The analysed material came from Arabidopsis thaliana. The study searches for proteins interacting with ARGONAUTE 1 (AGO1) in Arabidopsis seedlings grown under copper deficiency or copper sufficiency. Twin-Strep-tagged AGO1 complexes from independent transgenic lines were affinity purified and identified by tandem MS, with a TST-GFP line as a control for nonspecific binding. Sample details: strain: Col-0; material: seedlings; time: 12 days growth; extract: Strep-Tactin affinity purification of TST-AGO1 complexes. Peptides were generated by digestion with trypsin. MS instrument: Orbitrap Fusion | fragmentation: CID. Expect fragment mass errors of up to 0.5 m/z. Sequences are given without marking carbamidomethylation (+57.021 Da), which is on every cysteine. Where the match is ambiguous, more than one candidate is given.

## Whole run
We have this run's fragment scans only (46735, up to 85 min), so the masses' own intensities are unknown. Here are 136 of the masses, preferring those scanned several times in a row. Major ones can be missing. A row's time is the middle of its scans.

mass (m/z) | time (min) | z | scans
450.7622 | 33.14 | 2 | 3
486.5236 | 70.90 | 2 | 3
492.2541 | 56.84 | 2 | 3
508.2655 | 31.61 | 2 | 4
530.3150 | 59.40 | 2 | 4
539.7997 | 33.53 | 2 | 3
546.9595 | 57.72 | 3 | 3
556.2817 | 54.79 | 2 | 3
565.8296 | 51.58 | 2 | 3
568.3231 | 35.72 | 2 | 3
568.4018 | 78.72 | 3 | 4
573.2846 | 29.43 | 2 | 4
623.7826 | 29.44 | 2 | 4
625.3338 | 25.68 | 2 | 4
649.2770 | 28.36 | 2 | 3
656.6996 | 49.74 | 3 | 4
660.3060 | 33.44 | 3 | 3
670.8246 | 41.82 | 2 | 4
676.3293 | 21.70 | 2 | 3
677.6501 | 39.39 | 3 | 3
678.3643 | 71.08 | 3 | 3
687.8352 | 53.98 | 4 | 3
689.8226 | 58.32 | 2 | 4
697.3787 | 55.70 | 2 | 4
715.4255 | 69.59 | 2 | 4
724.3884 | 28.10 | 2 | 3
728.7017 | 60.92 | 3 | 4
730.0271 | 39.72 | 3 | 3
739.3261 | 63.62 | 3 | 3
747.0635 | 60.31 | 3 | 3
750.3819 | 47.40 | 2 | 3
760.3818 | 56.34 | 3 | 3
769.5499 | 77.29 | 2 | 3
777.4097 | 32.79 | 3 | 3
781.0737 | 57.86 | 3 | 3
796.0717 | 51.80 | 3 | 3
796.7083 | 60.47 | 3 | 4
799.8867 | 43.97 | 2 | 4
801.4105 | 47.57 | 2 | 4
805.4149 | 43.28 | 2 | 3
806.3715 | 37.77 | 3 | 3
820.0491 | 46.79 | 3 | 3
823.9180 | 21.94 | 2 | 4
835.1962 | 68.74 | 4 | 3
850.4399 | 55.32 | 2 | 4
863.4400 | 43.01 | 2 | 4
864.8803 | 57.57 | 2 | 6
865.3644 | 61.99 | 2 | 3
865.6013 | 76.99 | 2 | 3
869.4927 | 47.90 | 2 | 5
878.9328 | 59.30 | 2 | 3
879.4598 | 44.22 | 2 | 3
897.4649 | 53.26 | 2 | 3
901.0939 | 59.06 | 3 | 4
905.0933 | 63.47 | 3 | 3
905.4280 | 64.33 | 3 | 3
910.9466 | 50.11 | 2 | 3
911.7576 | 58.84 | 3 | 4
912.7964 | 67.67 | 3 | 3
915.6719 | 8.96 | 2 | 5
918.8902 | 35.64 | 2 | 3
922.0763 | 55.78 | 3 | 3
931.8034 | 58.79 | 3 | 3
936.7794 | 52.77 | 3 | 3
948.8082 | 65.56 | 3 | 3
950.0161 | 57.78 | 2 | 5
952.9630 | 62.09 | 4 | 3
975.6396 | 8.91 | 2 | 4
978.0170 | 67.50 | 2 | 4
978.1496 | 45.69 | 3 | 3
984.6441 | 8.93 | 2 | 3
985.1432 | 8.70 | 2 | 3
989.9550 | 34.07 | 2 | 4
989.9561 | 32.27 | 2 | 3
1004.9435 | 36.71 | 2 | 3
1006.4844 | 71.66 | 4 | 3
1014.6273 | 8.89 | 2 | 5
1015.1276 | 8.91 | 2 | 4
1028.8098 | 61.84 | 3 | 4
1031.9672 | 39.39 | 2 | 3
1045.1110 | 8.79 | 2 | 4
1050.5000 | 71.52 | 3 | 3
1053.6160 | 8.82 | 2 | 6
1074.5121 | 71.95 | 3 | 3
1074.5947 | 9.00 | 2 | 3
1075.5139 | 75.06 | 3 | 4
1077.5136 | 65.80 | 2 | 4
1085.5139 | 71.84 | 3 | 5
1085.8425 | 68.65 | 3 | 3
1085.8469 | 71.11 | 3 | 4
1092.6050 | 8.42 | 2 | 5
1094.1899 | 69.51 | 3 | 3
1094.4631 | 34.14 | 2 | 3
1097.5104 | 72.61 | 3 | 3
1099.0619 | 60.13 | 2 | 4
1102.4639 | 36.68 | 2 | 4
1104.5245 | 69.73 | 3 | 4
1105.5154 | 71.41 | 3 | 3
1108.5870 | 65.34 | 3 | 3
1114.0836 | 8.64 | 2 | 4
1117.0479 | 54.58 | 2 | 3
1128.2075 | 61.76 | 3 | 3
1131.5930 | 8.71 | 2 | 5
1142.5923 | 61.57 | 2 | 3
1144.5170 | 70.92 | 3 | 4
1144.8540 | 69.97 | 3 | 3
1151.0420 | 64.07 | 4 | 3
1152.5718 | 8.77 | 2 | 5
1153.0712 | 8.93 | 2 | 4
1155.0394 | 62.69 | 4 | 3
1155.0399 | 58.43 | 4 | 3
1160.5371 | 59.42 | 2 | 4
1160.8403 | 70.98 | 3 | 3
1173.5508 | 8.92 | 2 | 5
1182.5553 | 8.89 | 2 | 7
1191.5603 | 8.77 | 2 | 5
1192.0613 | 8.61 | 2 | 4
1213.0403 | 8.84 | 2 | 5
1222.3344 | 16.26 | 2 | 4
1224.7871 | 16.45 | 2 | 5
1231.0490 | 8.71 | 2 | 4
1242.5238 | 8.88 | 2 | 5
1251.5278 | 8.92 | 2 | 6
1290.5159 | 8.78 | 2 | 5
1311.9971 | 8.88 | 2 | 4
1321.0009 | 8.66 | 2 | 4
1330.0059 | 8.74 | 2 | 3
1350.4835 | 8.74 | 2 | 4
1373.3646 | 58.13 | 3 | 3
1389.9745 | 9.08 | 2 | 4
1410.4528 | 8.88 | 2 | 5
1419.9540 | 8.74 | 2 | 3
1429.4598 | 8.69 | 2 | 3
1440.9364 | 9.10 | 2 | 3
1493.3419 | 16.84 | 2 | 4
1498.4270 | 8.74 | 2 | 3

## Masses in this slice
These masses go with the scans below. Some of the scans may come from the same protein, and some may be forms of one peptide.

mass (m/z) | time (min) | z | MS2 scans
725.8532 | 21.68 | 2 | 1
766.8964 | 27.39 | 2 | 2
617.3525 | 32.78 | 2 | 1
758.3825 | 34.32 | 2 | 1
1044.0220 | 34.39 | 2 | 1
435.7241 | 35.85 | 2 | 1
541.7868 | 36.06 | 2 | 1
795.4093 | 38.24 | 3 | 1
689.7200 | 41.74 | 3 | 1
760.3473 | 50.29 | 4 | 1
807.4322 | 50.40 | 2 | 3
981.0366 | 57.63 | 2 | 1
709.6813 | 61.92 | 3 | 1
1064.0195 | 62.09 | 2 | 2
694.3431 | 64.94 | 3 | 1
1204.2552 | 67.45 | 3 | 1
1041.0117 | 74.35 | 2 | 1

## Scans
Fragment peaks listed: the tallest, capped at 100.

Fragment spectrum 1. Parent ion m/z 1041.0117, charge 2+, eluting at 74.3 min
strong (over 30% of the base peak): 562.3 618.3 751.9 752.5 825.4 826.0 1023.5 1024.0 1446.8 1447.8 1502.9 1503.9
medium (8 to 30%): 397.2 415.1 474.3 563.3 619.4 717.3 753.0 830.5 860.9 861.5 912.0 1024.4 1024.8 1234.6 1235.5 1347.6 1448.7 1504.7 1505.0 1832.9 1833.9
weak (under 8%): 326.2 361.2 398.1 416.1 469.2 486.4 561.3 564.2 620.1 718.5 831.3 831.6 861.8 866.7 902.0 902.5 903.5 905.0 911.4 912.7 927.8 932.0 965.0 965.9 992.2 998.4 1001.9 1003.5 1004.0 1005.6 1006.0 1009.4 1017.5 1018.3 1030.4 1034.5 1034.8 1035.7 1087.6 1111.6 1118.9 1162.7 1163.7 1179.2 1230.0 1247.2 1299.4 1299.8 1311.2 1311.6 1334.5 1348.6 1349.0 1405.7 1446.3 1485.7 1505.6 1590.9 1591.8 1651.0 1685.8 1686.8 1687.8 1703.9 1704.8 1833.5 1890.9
Labelled peaks: 474.3 -> y4, 618.3 -> y6 +GS, 717.3 -> y7 +V, 830.5 -> y8 +L, 1034.5 -> y10 +GF, 1162.7 -> y11 +Q, 1405.7 -> y13 +DQ, 1502.9 -> y14 +P, 751.9 -> y14²⁺, 825.4 -> y15²⁺ +F, 860.9 -> y16²⁺ +A, 1017.5 -> y10-NH3, 1485.7 -> y14-NH3, 415.1 -> b4-NH3, 902.5 -> b8-NH3, 1030.4 -> b9-NH3, 1234.6 -> b11-NH3, 1347.6 -> b12-NH3, 1832.9 -> b17-NH3, 416.1 -> b4-NH3 13C, 619.4 -> y6 13C, 718.5 -> y7 13C, 831.3 -> y8 13C, 1163.7 -> y11 13C, 1235.5 -> b11-NH3 13C, 1348.6 -> b12-NH3 13C
Matches:
1. CVTAFPDQQGFLVGSIEGR - very strong, 99%

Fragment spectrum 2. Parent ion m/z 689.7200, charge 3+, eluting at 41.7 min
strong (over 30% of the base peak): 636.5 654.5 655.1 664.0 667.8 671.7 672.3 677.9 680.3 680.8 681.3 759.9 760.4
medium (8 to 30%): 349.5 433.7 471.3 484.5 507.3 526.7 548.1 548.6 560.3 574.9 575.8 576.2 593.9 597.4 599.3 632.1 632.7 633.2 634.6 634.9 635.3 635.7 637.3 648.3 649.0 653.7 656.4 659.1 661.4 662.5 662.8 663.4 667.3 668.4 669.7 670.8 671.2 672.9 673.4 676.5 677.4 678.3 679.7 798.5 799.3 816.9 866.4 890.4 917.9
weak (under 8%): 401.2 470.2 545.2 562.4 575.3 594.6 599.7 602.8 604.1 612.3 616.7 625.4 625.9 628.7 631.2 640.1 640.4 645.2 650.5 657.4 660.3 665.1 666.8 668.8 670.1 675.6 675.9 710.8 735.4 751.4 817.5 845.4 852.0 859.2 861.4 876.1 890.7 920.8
Labelled peaks: 471.3 -> y4, 599.3 -> y5 +K, 634.9 -> y11²⁺, 759.9 -> y13²⁺ +HL, 798.5 -> b7 or b14²⁺
Matches:
1. SSIFLHLPQESEVKAKPR via the M+1 peak - very weak, 35%

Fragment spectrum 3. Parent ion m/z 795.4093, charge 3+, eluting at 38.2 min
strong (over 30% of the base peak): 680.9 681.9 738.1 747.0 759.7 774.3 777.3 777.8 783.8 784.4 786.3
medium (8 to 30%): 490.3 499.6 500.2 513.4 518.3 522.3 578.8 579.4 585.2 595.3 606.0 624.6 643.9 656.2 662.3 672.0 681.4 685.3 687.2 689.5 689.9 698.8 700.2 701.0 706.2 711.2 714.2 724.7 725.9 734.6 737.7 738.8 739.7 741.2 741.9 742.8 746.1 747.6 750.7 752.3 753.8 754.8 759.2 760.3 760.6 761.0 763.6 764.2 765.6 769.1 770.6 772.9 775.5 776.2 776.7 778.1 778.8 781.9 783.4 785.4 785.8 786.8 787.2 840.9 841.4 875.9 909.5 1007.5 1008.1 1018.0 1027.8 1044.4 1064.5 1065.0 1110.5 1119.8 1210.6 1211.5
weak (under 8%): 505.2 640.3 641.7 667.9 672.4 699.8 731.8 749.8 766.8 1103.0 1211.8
Labelled peaks: 1210.6 -> y10, 606.0 -> y10²⁺, 662.3 -> y11²⁺ +L, 840.9 -> y14²⁺ +TQQ, 909.5 -> y15²⁺ +H, 1007.5 -> y17²⁺ +PV, 672.4 -> y17³⁺, 747.0 -> b19³⁺, 1119.8 -> b19²⁺ or y19-H2O²⁺, 1211.5 -> y10 13C
Matches:
1. QQNPVHTQQLPDKCYTLSVK - strong, 90%

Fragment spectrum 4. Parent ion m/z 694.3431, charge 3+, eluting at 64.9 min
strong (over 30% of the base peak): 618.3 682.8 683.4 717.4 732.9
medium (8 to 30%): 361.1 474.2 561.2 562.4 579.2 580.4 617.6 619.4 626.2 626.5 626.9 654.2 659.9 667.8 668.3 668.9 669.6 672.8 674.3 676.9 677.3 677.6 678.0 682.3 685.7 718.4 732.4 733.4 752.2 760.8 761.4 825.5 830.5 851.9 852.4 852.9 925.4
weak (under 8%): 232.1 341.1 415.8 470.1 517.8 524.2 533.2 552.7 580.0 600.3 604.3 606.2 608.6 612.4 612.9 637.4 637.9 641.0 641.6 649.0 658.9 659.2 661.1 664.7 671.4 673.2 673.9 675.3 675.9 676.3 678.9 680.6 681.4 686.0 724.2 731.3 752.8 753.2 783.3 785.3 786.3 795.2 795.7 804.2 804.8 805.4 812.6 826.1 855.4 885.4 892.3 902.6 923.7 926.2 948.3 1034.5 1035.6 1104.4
Same neutral mass as scan 1, in a different charge state, but 9 min earlier. Shared peaks include scan 1's y4, y6, y7, y8, y10 and y15²⁺.
Labelled peaks: 474.2 -> y4, 561.2 -> y5 +S, 618.3 -> y6 +G, 717.4 -> y7 +V, 830.5 -> y8 +L, 1034.5 -> y10 +GF, 517.8 -> y10²⁺, 825.5 -> y15²⁺, 579.2 -> b5, 524.2 -> b9²⁺, 1104.4 -> b10 +G, 552.7 -> b10²⁺, 626.2 -> b11²⁺ +F, 682.8 -> b12²⁺ +L, 732.9 -> b13²⁺ +V, 761.4 -> b14²⁺ +G, 925.4 -> b17²⁺ +SIE, 600.3 -> y6-H2O, 361.1 -> b3 or y3, 752.2 -> y14²⁺ or b14-H2O²⁺, 851.9 -> b16-H2O²⁺ or y16-H2O²⁺, 562.4 -> y5 13C, 619.4 -> y6 13C, 718.4 -> y7 13C
Matches:
1. CVTAFPDQQGFLVGSIEGR - very strong, 99%

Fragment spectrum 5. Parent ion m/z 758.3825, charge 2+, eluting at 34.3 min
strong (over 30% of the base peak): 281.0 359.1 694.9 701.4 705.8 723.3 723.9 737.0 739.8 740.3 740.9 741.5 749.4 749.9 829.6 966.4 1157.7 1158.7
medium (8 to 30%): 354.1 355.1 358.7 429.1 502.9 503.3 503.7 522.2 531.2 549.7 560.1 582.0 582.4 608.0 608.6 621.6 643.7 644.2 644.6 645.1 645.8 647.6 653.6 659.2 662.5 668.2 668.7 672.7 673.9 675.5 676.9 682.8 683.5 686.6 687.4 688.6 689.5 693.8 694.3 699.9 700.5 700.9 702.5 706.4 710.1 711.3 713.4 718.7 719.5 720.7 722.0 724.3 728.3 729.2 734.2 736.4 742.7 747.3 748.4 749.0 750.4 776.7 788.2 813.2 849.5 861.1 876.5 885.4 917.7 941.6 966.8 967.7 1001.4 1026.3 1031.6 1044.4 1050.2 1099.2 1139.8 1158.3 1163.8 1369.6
Labelled peaks: 359.1 -> y3 +PDK, 728.3 -> y6 +QQL, 829.6 -> y7 +T, 966.4 -> y8 +H, 582.0 -> y10²⁺ +PV, 354.1 -> b3 +[Gln->pyro-Glu]-QQN, 687.4 -> b6 +PVH, 788.2 -> b7 +T, 1044.4 -> b9 +QQ, 1157.7 -> b10 +L, 1369.6 -> b12 +PD, 522.2 -> a5, 749.4 -> prec-H2O²⁺
Matches:
1. [Gln->pyro-Glu]-QQNPVHTQQLPDK - very strong, 99%

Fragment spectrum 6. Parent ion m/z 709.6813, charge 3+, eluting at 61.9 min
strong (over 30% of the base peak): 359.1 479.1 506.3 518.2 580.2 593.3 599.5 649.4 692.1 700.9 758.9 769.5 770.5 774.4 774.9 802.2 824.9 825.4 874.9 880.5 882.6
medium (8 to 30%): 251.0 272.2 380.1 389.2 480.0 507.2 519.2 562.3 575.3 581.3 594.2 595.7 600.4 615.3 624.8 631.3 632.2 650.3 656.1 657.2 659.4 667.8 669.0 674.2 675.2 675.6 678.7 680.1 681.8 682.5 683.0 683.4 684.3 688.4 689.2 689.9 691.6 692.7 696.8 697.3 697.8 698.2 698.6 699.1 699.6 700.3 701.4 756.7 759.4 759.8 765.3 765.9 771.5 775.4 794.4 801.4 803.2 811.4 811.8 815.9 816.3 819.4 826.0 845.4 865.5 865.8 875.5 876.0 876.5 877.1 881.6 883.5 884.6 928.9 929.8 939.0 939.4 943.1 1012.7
Labelled peaks: 272.2 -> y2 +PR, 359.1 -> y3 +S, 506.3 -> y4 +F, 593.3 -> y5 +S, 880.5 -> y8 +SSL, 682.5 -> y13²⁺, 774.4 -> y15²⁺ +PS, 824.9 -> y16²⁺ +T, 874.9 -> y17²⁺ +V, 939.0 -> y18²⁺ +E, 251.0 -> b2 +SY, 380.1 -> b3 +E, 479.1 -> b4 +V, 580.2 -> b5 +T, 667.8 -> b13²⁺, 811.4 -> b16²⁺ +SLS, 688.4 -> y6-H2O, 758.9 -> b15-H2O²⁺, 480.0 -> b4 13C, 507.2 -> y4 13C, 581.3 -> b5 13C, 594.2 -> y5 13C, 881.6 -> y8 13C
Matches:
1. SYEVTPSPADSISSLSFSPR - very strong, 99%

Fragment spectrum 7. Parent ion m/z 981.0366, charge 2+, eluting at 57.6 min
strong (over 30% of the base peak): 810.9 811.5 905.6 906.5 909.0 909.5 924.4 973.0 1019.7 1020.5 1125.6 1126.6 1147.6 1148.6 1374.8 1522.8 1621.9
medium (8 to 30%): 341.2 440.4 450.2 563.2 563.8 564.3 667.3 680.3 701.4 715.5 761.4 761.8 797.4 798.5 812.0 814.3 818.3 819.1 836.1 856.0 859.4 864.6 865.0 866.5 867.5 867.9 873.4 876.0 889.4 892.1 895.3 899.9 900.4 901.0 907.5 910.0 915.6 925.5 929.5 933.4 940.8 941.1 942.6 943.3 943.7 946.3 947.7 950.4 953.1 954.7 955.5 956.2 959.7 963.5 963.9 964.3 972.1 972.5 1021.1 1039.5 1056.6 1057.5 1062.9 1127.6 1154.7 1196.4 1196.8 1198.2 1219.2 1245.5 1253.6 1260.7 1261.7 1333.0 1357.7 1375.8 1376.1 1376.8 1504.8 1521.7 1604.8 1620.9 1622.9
Labelled peaks: 450.2 -> y3 +FKR, 680.3 -> y5 +TE, 905.6 -> y7 +PQ, 1019.7 -> y8 +N, 1147.6 -> y9 +Q, 1260.7 -> y10 +L, 1374.8 -> y11 +N, 1521.7 -> y12 +F, 761.4 -> y12²⁺, 1620.9 -> y13 +V, 810.9 -> y13²⁺, 867.5 -> y14²⁺ +I, 341.2 -> b3 +NLI, 440.4 -> b4 +V, 701.4 -> b6 +FN, 814.3 -> b7 +L, 942.6 -> b8 +Q, 1056.6 -> b9 +N, 1357.7 -> y11-NH3, 1504.8 -> y12-NH3, 797.4 -> b7-NH3, 1039.5 -> b9-NH3, 972.1 -> prec-H2O²⁺, 973.0 -> prec-NH3²⁺, 906.5 -> y7 13C, 1020.5 -> y8 13C, 1261.7 -> y10 13C, 1375.8 -> y11 13C
Matches:
1. NLIVFNLQNPQTEFKR - very strong, 99%

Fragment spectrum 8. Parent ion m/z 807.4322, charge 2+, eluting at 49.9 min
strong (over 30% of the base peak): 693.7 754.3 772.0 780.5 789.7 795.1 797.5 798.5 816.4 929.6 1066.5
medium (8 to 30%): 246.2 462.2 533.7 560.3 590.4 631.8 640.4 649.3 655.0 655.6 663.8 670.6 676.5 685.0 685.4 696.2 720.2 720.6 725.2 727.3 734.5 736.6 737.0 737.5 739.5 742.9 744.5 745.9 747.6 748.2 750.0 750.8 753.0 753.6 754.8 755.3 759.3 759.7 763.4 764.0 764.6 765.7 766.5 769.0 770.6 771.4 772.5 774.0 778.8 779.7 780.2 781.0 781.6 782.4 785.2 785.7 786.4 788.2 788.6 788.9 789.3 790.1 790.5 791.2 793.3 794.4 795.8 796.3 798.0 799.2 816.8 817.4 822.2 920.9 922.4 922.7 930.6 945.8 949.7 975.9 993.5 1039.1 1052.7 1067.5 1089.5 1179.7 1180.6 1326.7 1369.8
Labelled peaks: 246.2 -> y2 +VK, 462.2 -> y4 +SE, 816.4 -> y7 +PQE, 929.6 -> y8 +L, 1066.5 -> y9 +H, 1179.7 -> y10 +L, 590.4 -> y10²⁺, 1326.7 -> y11 +F, 720.6 -> y12²⁺ +I, 764.0 -> y13²⁺ +S, 685.4 -> b6, 780.5 -> b7-H2O, 930.6 -> y8 13C, 1067.5 -> y9 13C, 1180.6 -> y10 13C
Matches:
1. SSIFLHLPQESEVK - very strong, 99%

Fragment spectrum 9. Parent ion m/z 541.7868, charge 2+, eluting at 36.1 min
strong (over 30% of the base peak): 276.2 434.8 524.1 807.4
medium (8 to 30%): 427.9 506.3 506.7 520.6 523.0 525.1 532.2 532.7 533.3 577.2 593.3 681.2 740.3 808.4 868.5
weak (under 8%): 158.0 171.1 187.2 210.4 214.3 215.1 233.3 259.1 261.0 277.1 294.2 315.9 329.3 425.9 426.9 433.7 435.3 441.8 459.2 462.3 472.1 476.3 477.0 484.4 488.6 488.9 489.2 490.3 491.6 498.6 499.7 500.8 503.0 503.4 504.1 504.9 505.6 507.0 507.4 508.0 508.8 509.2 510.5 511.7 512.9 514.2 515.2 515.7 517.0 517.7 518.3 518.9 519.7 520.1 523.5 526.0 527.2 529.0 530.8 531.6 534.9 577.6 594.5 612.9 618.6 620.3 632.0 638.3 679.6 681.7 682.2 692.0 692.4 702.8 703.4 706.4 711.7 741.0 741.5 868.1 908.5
Labelled peaks: 276.2 -> y2 +TR, 577.2 -> y4 +WD, 740.3 -> y5 +Y, 868.5 -> y6 +K, 434.8 -> y6²⁺, 215.1 -> b2 +TL, 506.3 -> b4 +KY, 692.4 -> b5 +W, 807.4 -> b6 +D, 908.5 -> b7 +T, 259.1 -> y2-NH3, 489.2 -> b4-NH3, 187.2 -> a2, 532.7 -> prec-H2O²⁺, 808.4 -> b6 13C
Matches:
1. TLKYWDTR - very strong, 99%

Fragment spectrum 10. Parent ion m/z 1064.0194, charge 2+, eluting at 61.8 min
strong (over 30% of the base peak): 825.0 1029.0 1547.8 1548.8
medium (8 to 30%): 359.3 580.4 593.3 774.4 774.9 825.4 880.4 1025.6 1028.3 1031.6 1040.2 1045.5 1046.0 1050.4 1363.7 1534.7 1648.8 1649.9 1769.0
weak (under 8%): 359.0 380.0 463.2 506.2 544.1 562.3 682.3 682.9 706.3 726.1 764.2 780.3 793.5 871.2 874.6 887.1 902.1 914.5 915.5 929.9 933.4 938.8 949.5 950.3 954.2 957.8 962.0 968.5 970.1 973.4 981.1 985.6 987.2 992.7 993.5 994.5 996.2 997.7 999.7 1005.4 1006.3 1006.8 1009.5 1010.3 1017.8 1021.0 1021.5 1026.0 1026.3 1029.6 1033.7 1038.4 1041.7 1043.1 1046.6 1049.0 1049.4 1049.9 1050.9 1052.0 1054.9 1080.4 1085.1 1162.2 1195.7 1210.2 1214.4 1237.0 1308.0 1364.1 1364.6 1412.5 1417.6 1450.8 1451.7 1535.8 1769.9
The same neutral mass as scan 6, in a different charge state and at about the same time. Shared peaks include that scan's b3, b5, y3, y4, y5, y8, y15²⁺ and y16²⁺.
Labelled peaks: 359.3 -> y3 +SPR, 506.2 -> y4 +F, 593.3 -> y5 +S, 706.3 -> y6 +L, 793.5 -> y7 +S, 880.4 -> y8 +S, 993.5 -> y9 +I, 1195.7 -> y11 +DS, 1363.7 -> y13 +PA, 1450.8 -> y14 +S, 1547.8 -> y15 +P, 774.4 -> y15²⁺, 1648.8 -> y16 +T, 825.0 -> y16²⁺, 380.0 -> b3 +SYE, 580.4 -> b5 +VT, 764.2 -> b7 +PS, 1534.7 -> b15, 1769.0 -> b17 +SF, 562.3 -> b5-H2O, 914.5 -> b9-H2O, 1029.6 -> b10-H2O, 994.5 -> y9 13C, 1451.7 -> y14 13C, 1535.8 -> b15 13C, 1548.8 -> y15 13C, 1649.9 -> y16 13C, 1769.9 -> b17 13C
Matches:
1. SYEVTPSPADSISSLSFSPR - very strong, 99%

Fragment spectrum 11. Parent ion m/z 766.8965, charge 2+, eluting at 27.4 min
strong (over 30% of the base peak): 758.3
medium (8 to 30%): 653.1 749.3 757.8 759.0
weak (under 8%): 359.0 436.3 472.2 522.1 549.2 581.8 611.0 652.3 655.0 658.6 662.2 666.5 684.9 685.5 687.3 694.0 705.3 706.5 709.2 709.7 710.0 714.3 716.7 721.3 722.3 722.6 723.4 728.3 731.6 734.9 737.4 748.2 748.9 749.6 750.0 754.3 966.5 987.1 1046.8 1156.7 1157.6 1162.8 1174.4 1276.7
Against scan 5, this peptide measures about 17.03 Da heavier. Shared peaks include that scan's y3, y8 and y10²⁺.
Labelled peaks: 359.0 -> y3 +PDK, 966.5 -> y8, 581.8 -> y10²⁺ +PV, 687.3 -> b6-NH3, 1157.6 -> b10-NH3, 758.3 -> prec-H2O²⁺
Matches:
1. QQNPVHTQQLPDK - very strong, 99%

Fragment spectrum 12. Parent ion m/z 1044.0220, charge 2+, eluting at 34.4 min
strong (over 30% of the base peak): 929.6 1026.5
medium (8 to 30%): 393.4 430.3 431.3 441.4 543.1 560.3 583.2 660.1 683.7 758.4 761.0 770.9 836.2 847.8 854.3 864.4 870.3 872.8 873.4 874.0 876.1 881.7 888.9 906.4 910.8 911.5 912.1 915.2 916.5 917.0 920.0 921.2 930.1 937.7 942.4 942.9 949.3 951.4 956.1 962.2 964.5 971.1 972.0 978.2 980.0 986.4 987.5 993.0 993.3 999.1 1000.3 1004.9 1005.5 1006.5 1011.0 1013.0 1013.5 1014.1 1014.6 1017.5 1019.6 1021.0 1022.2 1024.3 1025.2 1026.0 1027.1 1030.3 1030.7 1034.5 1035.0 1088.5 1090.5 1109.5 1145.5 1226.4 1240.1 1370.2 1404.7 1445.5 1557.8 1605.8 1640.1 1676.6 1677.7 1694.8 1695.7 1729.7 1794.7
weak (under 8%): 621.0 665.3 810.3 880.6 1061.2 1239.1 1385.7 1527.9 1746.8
Labelled peaks: 665.3 -> y11²⁺, 1557.8 -> y13 +LD, 1694.8 -> y14 +H, 916.5 -> y15²⁺ +H, 393.4 -> b4, 758.4 -> b7 +HLD, 873.4 -> b8 +D, 1088.5 -> b10 +SQ, 1109.5 -> y9-H2O, 942.4 -> b9-H2O, 1527.9 -> b14-H2O, 1035.0 -> prec-H2O²⁺, 1695.7 -> y14 13C
Matches:
1. VGVHHLDDSQQSKNFTFK - strong, 90%

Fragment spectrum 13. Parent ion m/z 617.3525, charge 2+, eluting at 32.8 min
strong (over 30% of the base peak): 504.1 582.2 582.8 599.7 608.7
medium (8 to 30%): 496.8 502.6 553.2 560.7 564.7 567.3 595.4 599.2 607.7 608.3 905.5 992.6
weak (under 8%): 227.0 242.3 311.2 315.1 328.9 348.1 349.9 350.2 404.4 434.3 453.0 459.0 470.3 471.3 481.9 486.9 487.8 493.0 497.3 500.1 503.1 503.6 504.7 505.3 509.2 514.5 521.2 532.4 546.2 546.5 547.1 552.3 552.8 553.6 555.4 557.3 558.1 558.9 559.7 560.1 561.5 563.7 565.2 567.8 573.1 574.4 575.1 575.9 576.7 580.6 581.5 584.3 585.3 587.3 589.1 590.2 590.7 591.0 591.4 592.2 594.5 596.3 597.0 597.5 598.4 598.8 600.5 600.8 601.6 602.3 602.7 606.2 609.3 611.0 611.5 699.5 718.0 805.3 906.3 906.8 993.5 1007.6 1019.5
Labelled peaks: 567.3 -> y4, 905.5 -> y7 +PLK, 992.6 -> y8 +S, 496.8 -> y8²⁺, 560.7 -> y9²⁺ +Q, 242.3 -> b2 +IQ, 311.2 -> b3-H2O, 608.7 -> prec-H2O²⁺, 906.3 -> y7 13C, 993.5 -> y8 13C
Matches:
1. IQSPLKYQTR - strong, 95%

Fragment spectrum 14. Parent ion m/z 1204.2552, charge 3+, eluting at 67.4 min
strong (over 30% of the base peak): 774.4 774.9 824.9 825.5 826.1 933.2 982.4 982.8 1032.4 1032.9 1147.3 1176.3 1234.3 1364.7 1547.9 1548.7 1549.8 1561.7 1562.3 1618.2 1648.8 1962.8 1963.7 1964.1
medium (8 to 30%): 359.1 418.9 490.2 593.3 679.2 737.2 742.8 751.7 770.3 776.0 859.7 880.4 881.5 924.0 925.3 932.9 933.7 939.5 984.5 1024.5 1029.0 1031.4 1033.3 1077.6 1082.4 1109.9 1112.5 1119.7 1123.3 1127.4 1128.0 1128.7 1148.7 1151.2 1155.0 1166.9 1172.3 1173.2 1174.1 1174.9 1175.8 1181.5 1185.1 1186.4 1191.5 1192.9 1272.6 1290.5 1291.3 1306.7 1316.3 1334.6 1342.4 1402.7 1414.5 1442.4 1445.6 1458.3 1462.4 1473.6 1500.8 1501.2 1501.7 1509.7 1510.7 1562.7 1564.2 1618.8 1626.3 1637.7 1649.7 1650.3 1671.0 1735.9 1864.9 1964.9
Relative to scan 10, the neutral mass is about 1483.72 Da heavier. Recurring here: that scan's y3, y5, y8, y15, y15²⁺, y16 and y16²⁺.
Labelled peaks: 359.1 -> y3 +SPR, 593.3 -> y5 +SF, 880.4 -> y8 +SSL, 1547.9 -> y15, 774.4 -> y15²⁺, 1648.8 -> y16 +T, 824.9 -> y16²⁺, 1128.0 -> y21²⁺, 1185.1 -> y22²⁺ +N, 1290.5 -> y24²⁺ +NP, 1334.6 -> y25²⁺ +S, 1561.7 -> y30²⁺, 1166.9 -> y34³⁺, 490.2 -> b5, 1031.4 -> b11, 742.8 -> b15²⁺, 932.9 -> b18²⁺ +SYE, 1962.8 -> b19 +V, 982.4 -> b19²⁺, 1032.9 -> b20²⁺ +T, 1173.2 -> b23²⁺ +PSP, 1509.7 -> b30²⁺, 1500.8 -> b30-H2O²⁺, 1649.7 -> y16 13C, 1963.7 -> b19 13C
Matches:
1. [Acetyl]-ATFGAPATANSNPNKSYEVTPSPADSISSLSFSPR - strong, 90%

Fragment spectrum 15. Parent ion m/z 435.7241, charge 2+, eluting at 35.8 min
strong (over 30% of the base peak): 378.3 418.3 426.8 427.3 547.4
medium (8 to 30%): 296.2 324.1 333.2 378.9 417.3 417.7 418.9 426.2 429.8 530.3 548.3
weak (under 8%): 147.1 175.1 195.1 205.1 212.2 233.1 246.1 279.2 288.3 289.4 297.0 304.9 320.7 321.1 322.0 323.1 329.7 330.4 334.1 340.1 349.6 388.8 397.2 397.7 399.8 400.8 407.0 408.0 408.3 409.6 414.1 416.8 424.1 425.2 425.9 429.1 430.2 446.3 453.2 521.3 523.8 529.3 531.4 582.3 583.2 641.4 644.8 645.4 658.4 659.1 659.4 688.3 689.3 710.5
Labelled peaks: 147.1 -> y1 +K, 333.2 -> y3 +SV, 446.3 -> y4 +L, 547.4 -> y5 +T, 710.5 -> y6 +Y, 324.1 -> b2 +CY, 530.3 -> y5-NH3, 296.2 -> a2, 397.2 -> a3, 426.8 -> prec-H2O²⁺, 531.4 -> y5-NH3 13C, 548.3 -> y5 13C
Matches:
1. CYTLSVK - very strong, 99%

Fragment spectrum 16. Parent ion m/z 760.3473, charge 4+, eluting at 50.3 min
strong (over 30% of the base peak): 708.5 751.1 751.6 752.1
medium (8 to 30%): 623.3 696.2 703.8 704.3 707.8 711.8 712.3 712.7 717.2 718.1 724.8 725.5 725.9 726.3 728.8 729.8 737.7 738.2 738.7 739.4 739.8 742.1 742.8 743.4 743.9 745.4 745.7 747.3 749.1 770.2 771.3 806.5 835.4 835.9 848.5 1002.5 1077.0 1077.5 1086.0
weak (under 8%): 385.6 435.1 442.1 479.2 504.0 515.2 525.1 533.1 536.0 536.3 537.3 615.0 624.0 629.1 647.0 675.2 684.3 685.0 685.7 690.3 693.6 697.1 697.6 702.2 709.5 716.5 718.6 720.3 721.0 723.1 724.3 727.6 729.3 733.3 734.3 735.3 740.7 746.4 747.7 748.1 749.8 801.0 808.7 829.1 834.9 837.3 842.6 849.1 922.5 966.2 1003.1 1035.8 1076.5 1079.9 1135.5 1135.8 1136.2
Labelled peaks: 479.2 -> y4, 623.3 -> y6 +SG, 770.2 -> y7 +F
Matches:
1. ASISHDQPVLCSAWKDDGTTVFSGGCDK - strong, 90%

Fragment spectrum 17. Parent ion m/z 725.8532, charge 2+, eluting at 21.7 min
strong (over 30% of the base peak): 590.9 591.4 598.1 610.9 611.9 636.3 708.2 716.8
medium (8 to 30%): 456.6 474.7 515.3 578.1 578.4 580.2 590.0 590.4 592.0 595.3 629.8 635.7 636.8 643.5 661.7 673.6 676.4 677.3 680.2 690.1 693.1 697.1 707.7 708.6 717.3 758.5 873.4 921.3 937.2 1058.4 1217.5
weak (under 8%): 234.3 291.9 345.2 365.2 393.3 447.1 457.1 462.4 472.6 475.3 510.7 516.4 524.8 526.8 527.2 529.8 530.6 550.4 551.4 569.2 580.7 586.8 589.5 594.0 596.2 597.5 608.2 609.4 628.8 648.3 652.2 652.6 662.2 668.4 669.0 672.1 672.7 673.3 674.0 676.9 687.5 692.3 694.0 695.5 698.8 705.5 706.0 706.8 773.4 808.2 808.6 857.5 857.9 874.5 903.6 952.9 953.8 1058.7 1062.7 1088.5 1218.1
Against scan 12, the neutral mass is about 636.34 Da lighter. Recurring here: that scan's b4, b7, b8 and b10. Moved by the same mass, divided by the ion's charge: scan 12's y13 to 921.3 (y8 here), y14 to 1058.4 (y9 here), y15²⁺ to 598.1 (y10²⁺ here).
Labelled peaks: 234.3 -> y2 +SK, 578.1 -> y5 +SQQ[Deamidated], 693.1 -> y6 +D, 808.2 -> y7 +D, 921.3 -> y8 +L, 1058.4 -> y9 +H, 598.1 -> y10²⁺ +H, 393.3 -> b4, 643.5 -> b6 +HL, 758.5 -> b7 +D, 873.4 -> b8 +D, 1088.5 -> b10 +SQ, 1217.5 -> b11 +Q[Deamidated], 345.2 -> y3-H2O, 365.2 -> a4, 676.4 -> y12²⁺ or y6-NH3, 716.8 -> prec-H2O²⁺, 694.0 -> y6 13C, 874.5 -> b8 13C
Matches:
1. VGVHHLDDSQQ[Deamidated]SK - strong, 85%
2. VGVHHLDDSQ[Deamidated]QSK - very weak, 15%

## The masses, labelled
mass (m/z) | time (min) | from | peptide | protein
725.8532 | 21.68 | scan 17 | VGVHHLDDSQQ[Deamidated]SK (site uncertain) | RAE1
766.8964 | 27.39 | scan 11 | QQNPVHTQQLPDK | RAE1
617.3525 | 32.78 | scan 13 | IQSPLKYQTR | RAE1
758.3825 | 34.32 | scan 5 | [Gln->pyro-Glu]-QQNPVHTQQLPDK | RAE1
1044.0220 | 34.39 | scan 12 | VGVHHLDDSQQSKNFTFK | RAE1
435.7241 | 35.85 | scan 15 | CYTLSVK | RAE1
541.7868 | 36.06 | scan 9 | TLKYWDTR | RAE1
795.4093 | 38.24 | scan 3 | QQNPVHTQQLPDKCYTLSVK | RAE1
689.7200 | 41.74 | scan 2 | SSIFLHLPQESEVKAKPR via the M+1 peak (only a guess) | RAE1, if the peptide is right
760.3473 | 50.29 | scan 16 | ASISHDQPVLCSAWKDDGTTVFSGGCDK | RAE1
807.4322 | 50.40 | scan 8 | SSIFLHLPQESEVK | RAE1
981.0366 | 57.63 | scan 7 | NLIVFNLQNPQTEFKR | RAE1
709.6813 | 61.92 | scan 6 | SYEVTPSPADSISSLSFSPR | RAE1
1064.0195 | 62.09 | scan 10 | SYEVTPSPADSISSLSFSPR | RAE1
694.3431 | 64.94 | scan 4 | CVTAFPDQQGFLVGSIEGR | RAE1
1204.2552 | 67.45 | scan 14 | [Acetyl]-ATFGAPATANSNPNKSYEVTPSPADSISSLSFSPR | RAE1
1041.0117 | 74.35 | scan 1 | CVTAFPDQQGFLVGSIEGR | RAE1

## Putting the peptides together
- Scans 1, 3, 4, 5, 6, 7, 8, 9, 10, 11, 12, 13, 14, 15, 16 and 17: 13 peptides of Protein RAE1 (RAE1, Q38942). These scans cover residues 2-36, 67-94, 137-164, 176-238 and 325-338 of its 349 residues. Scan 2 may belong here too.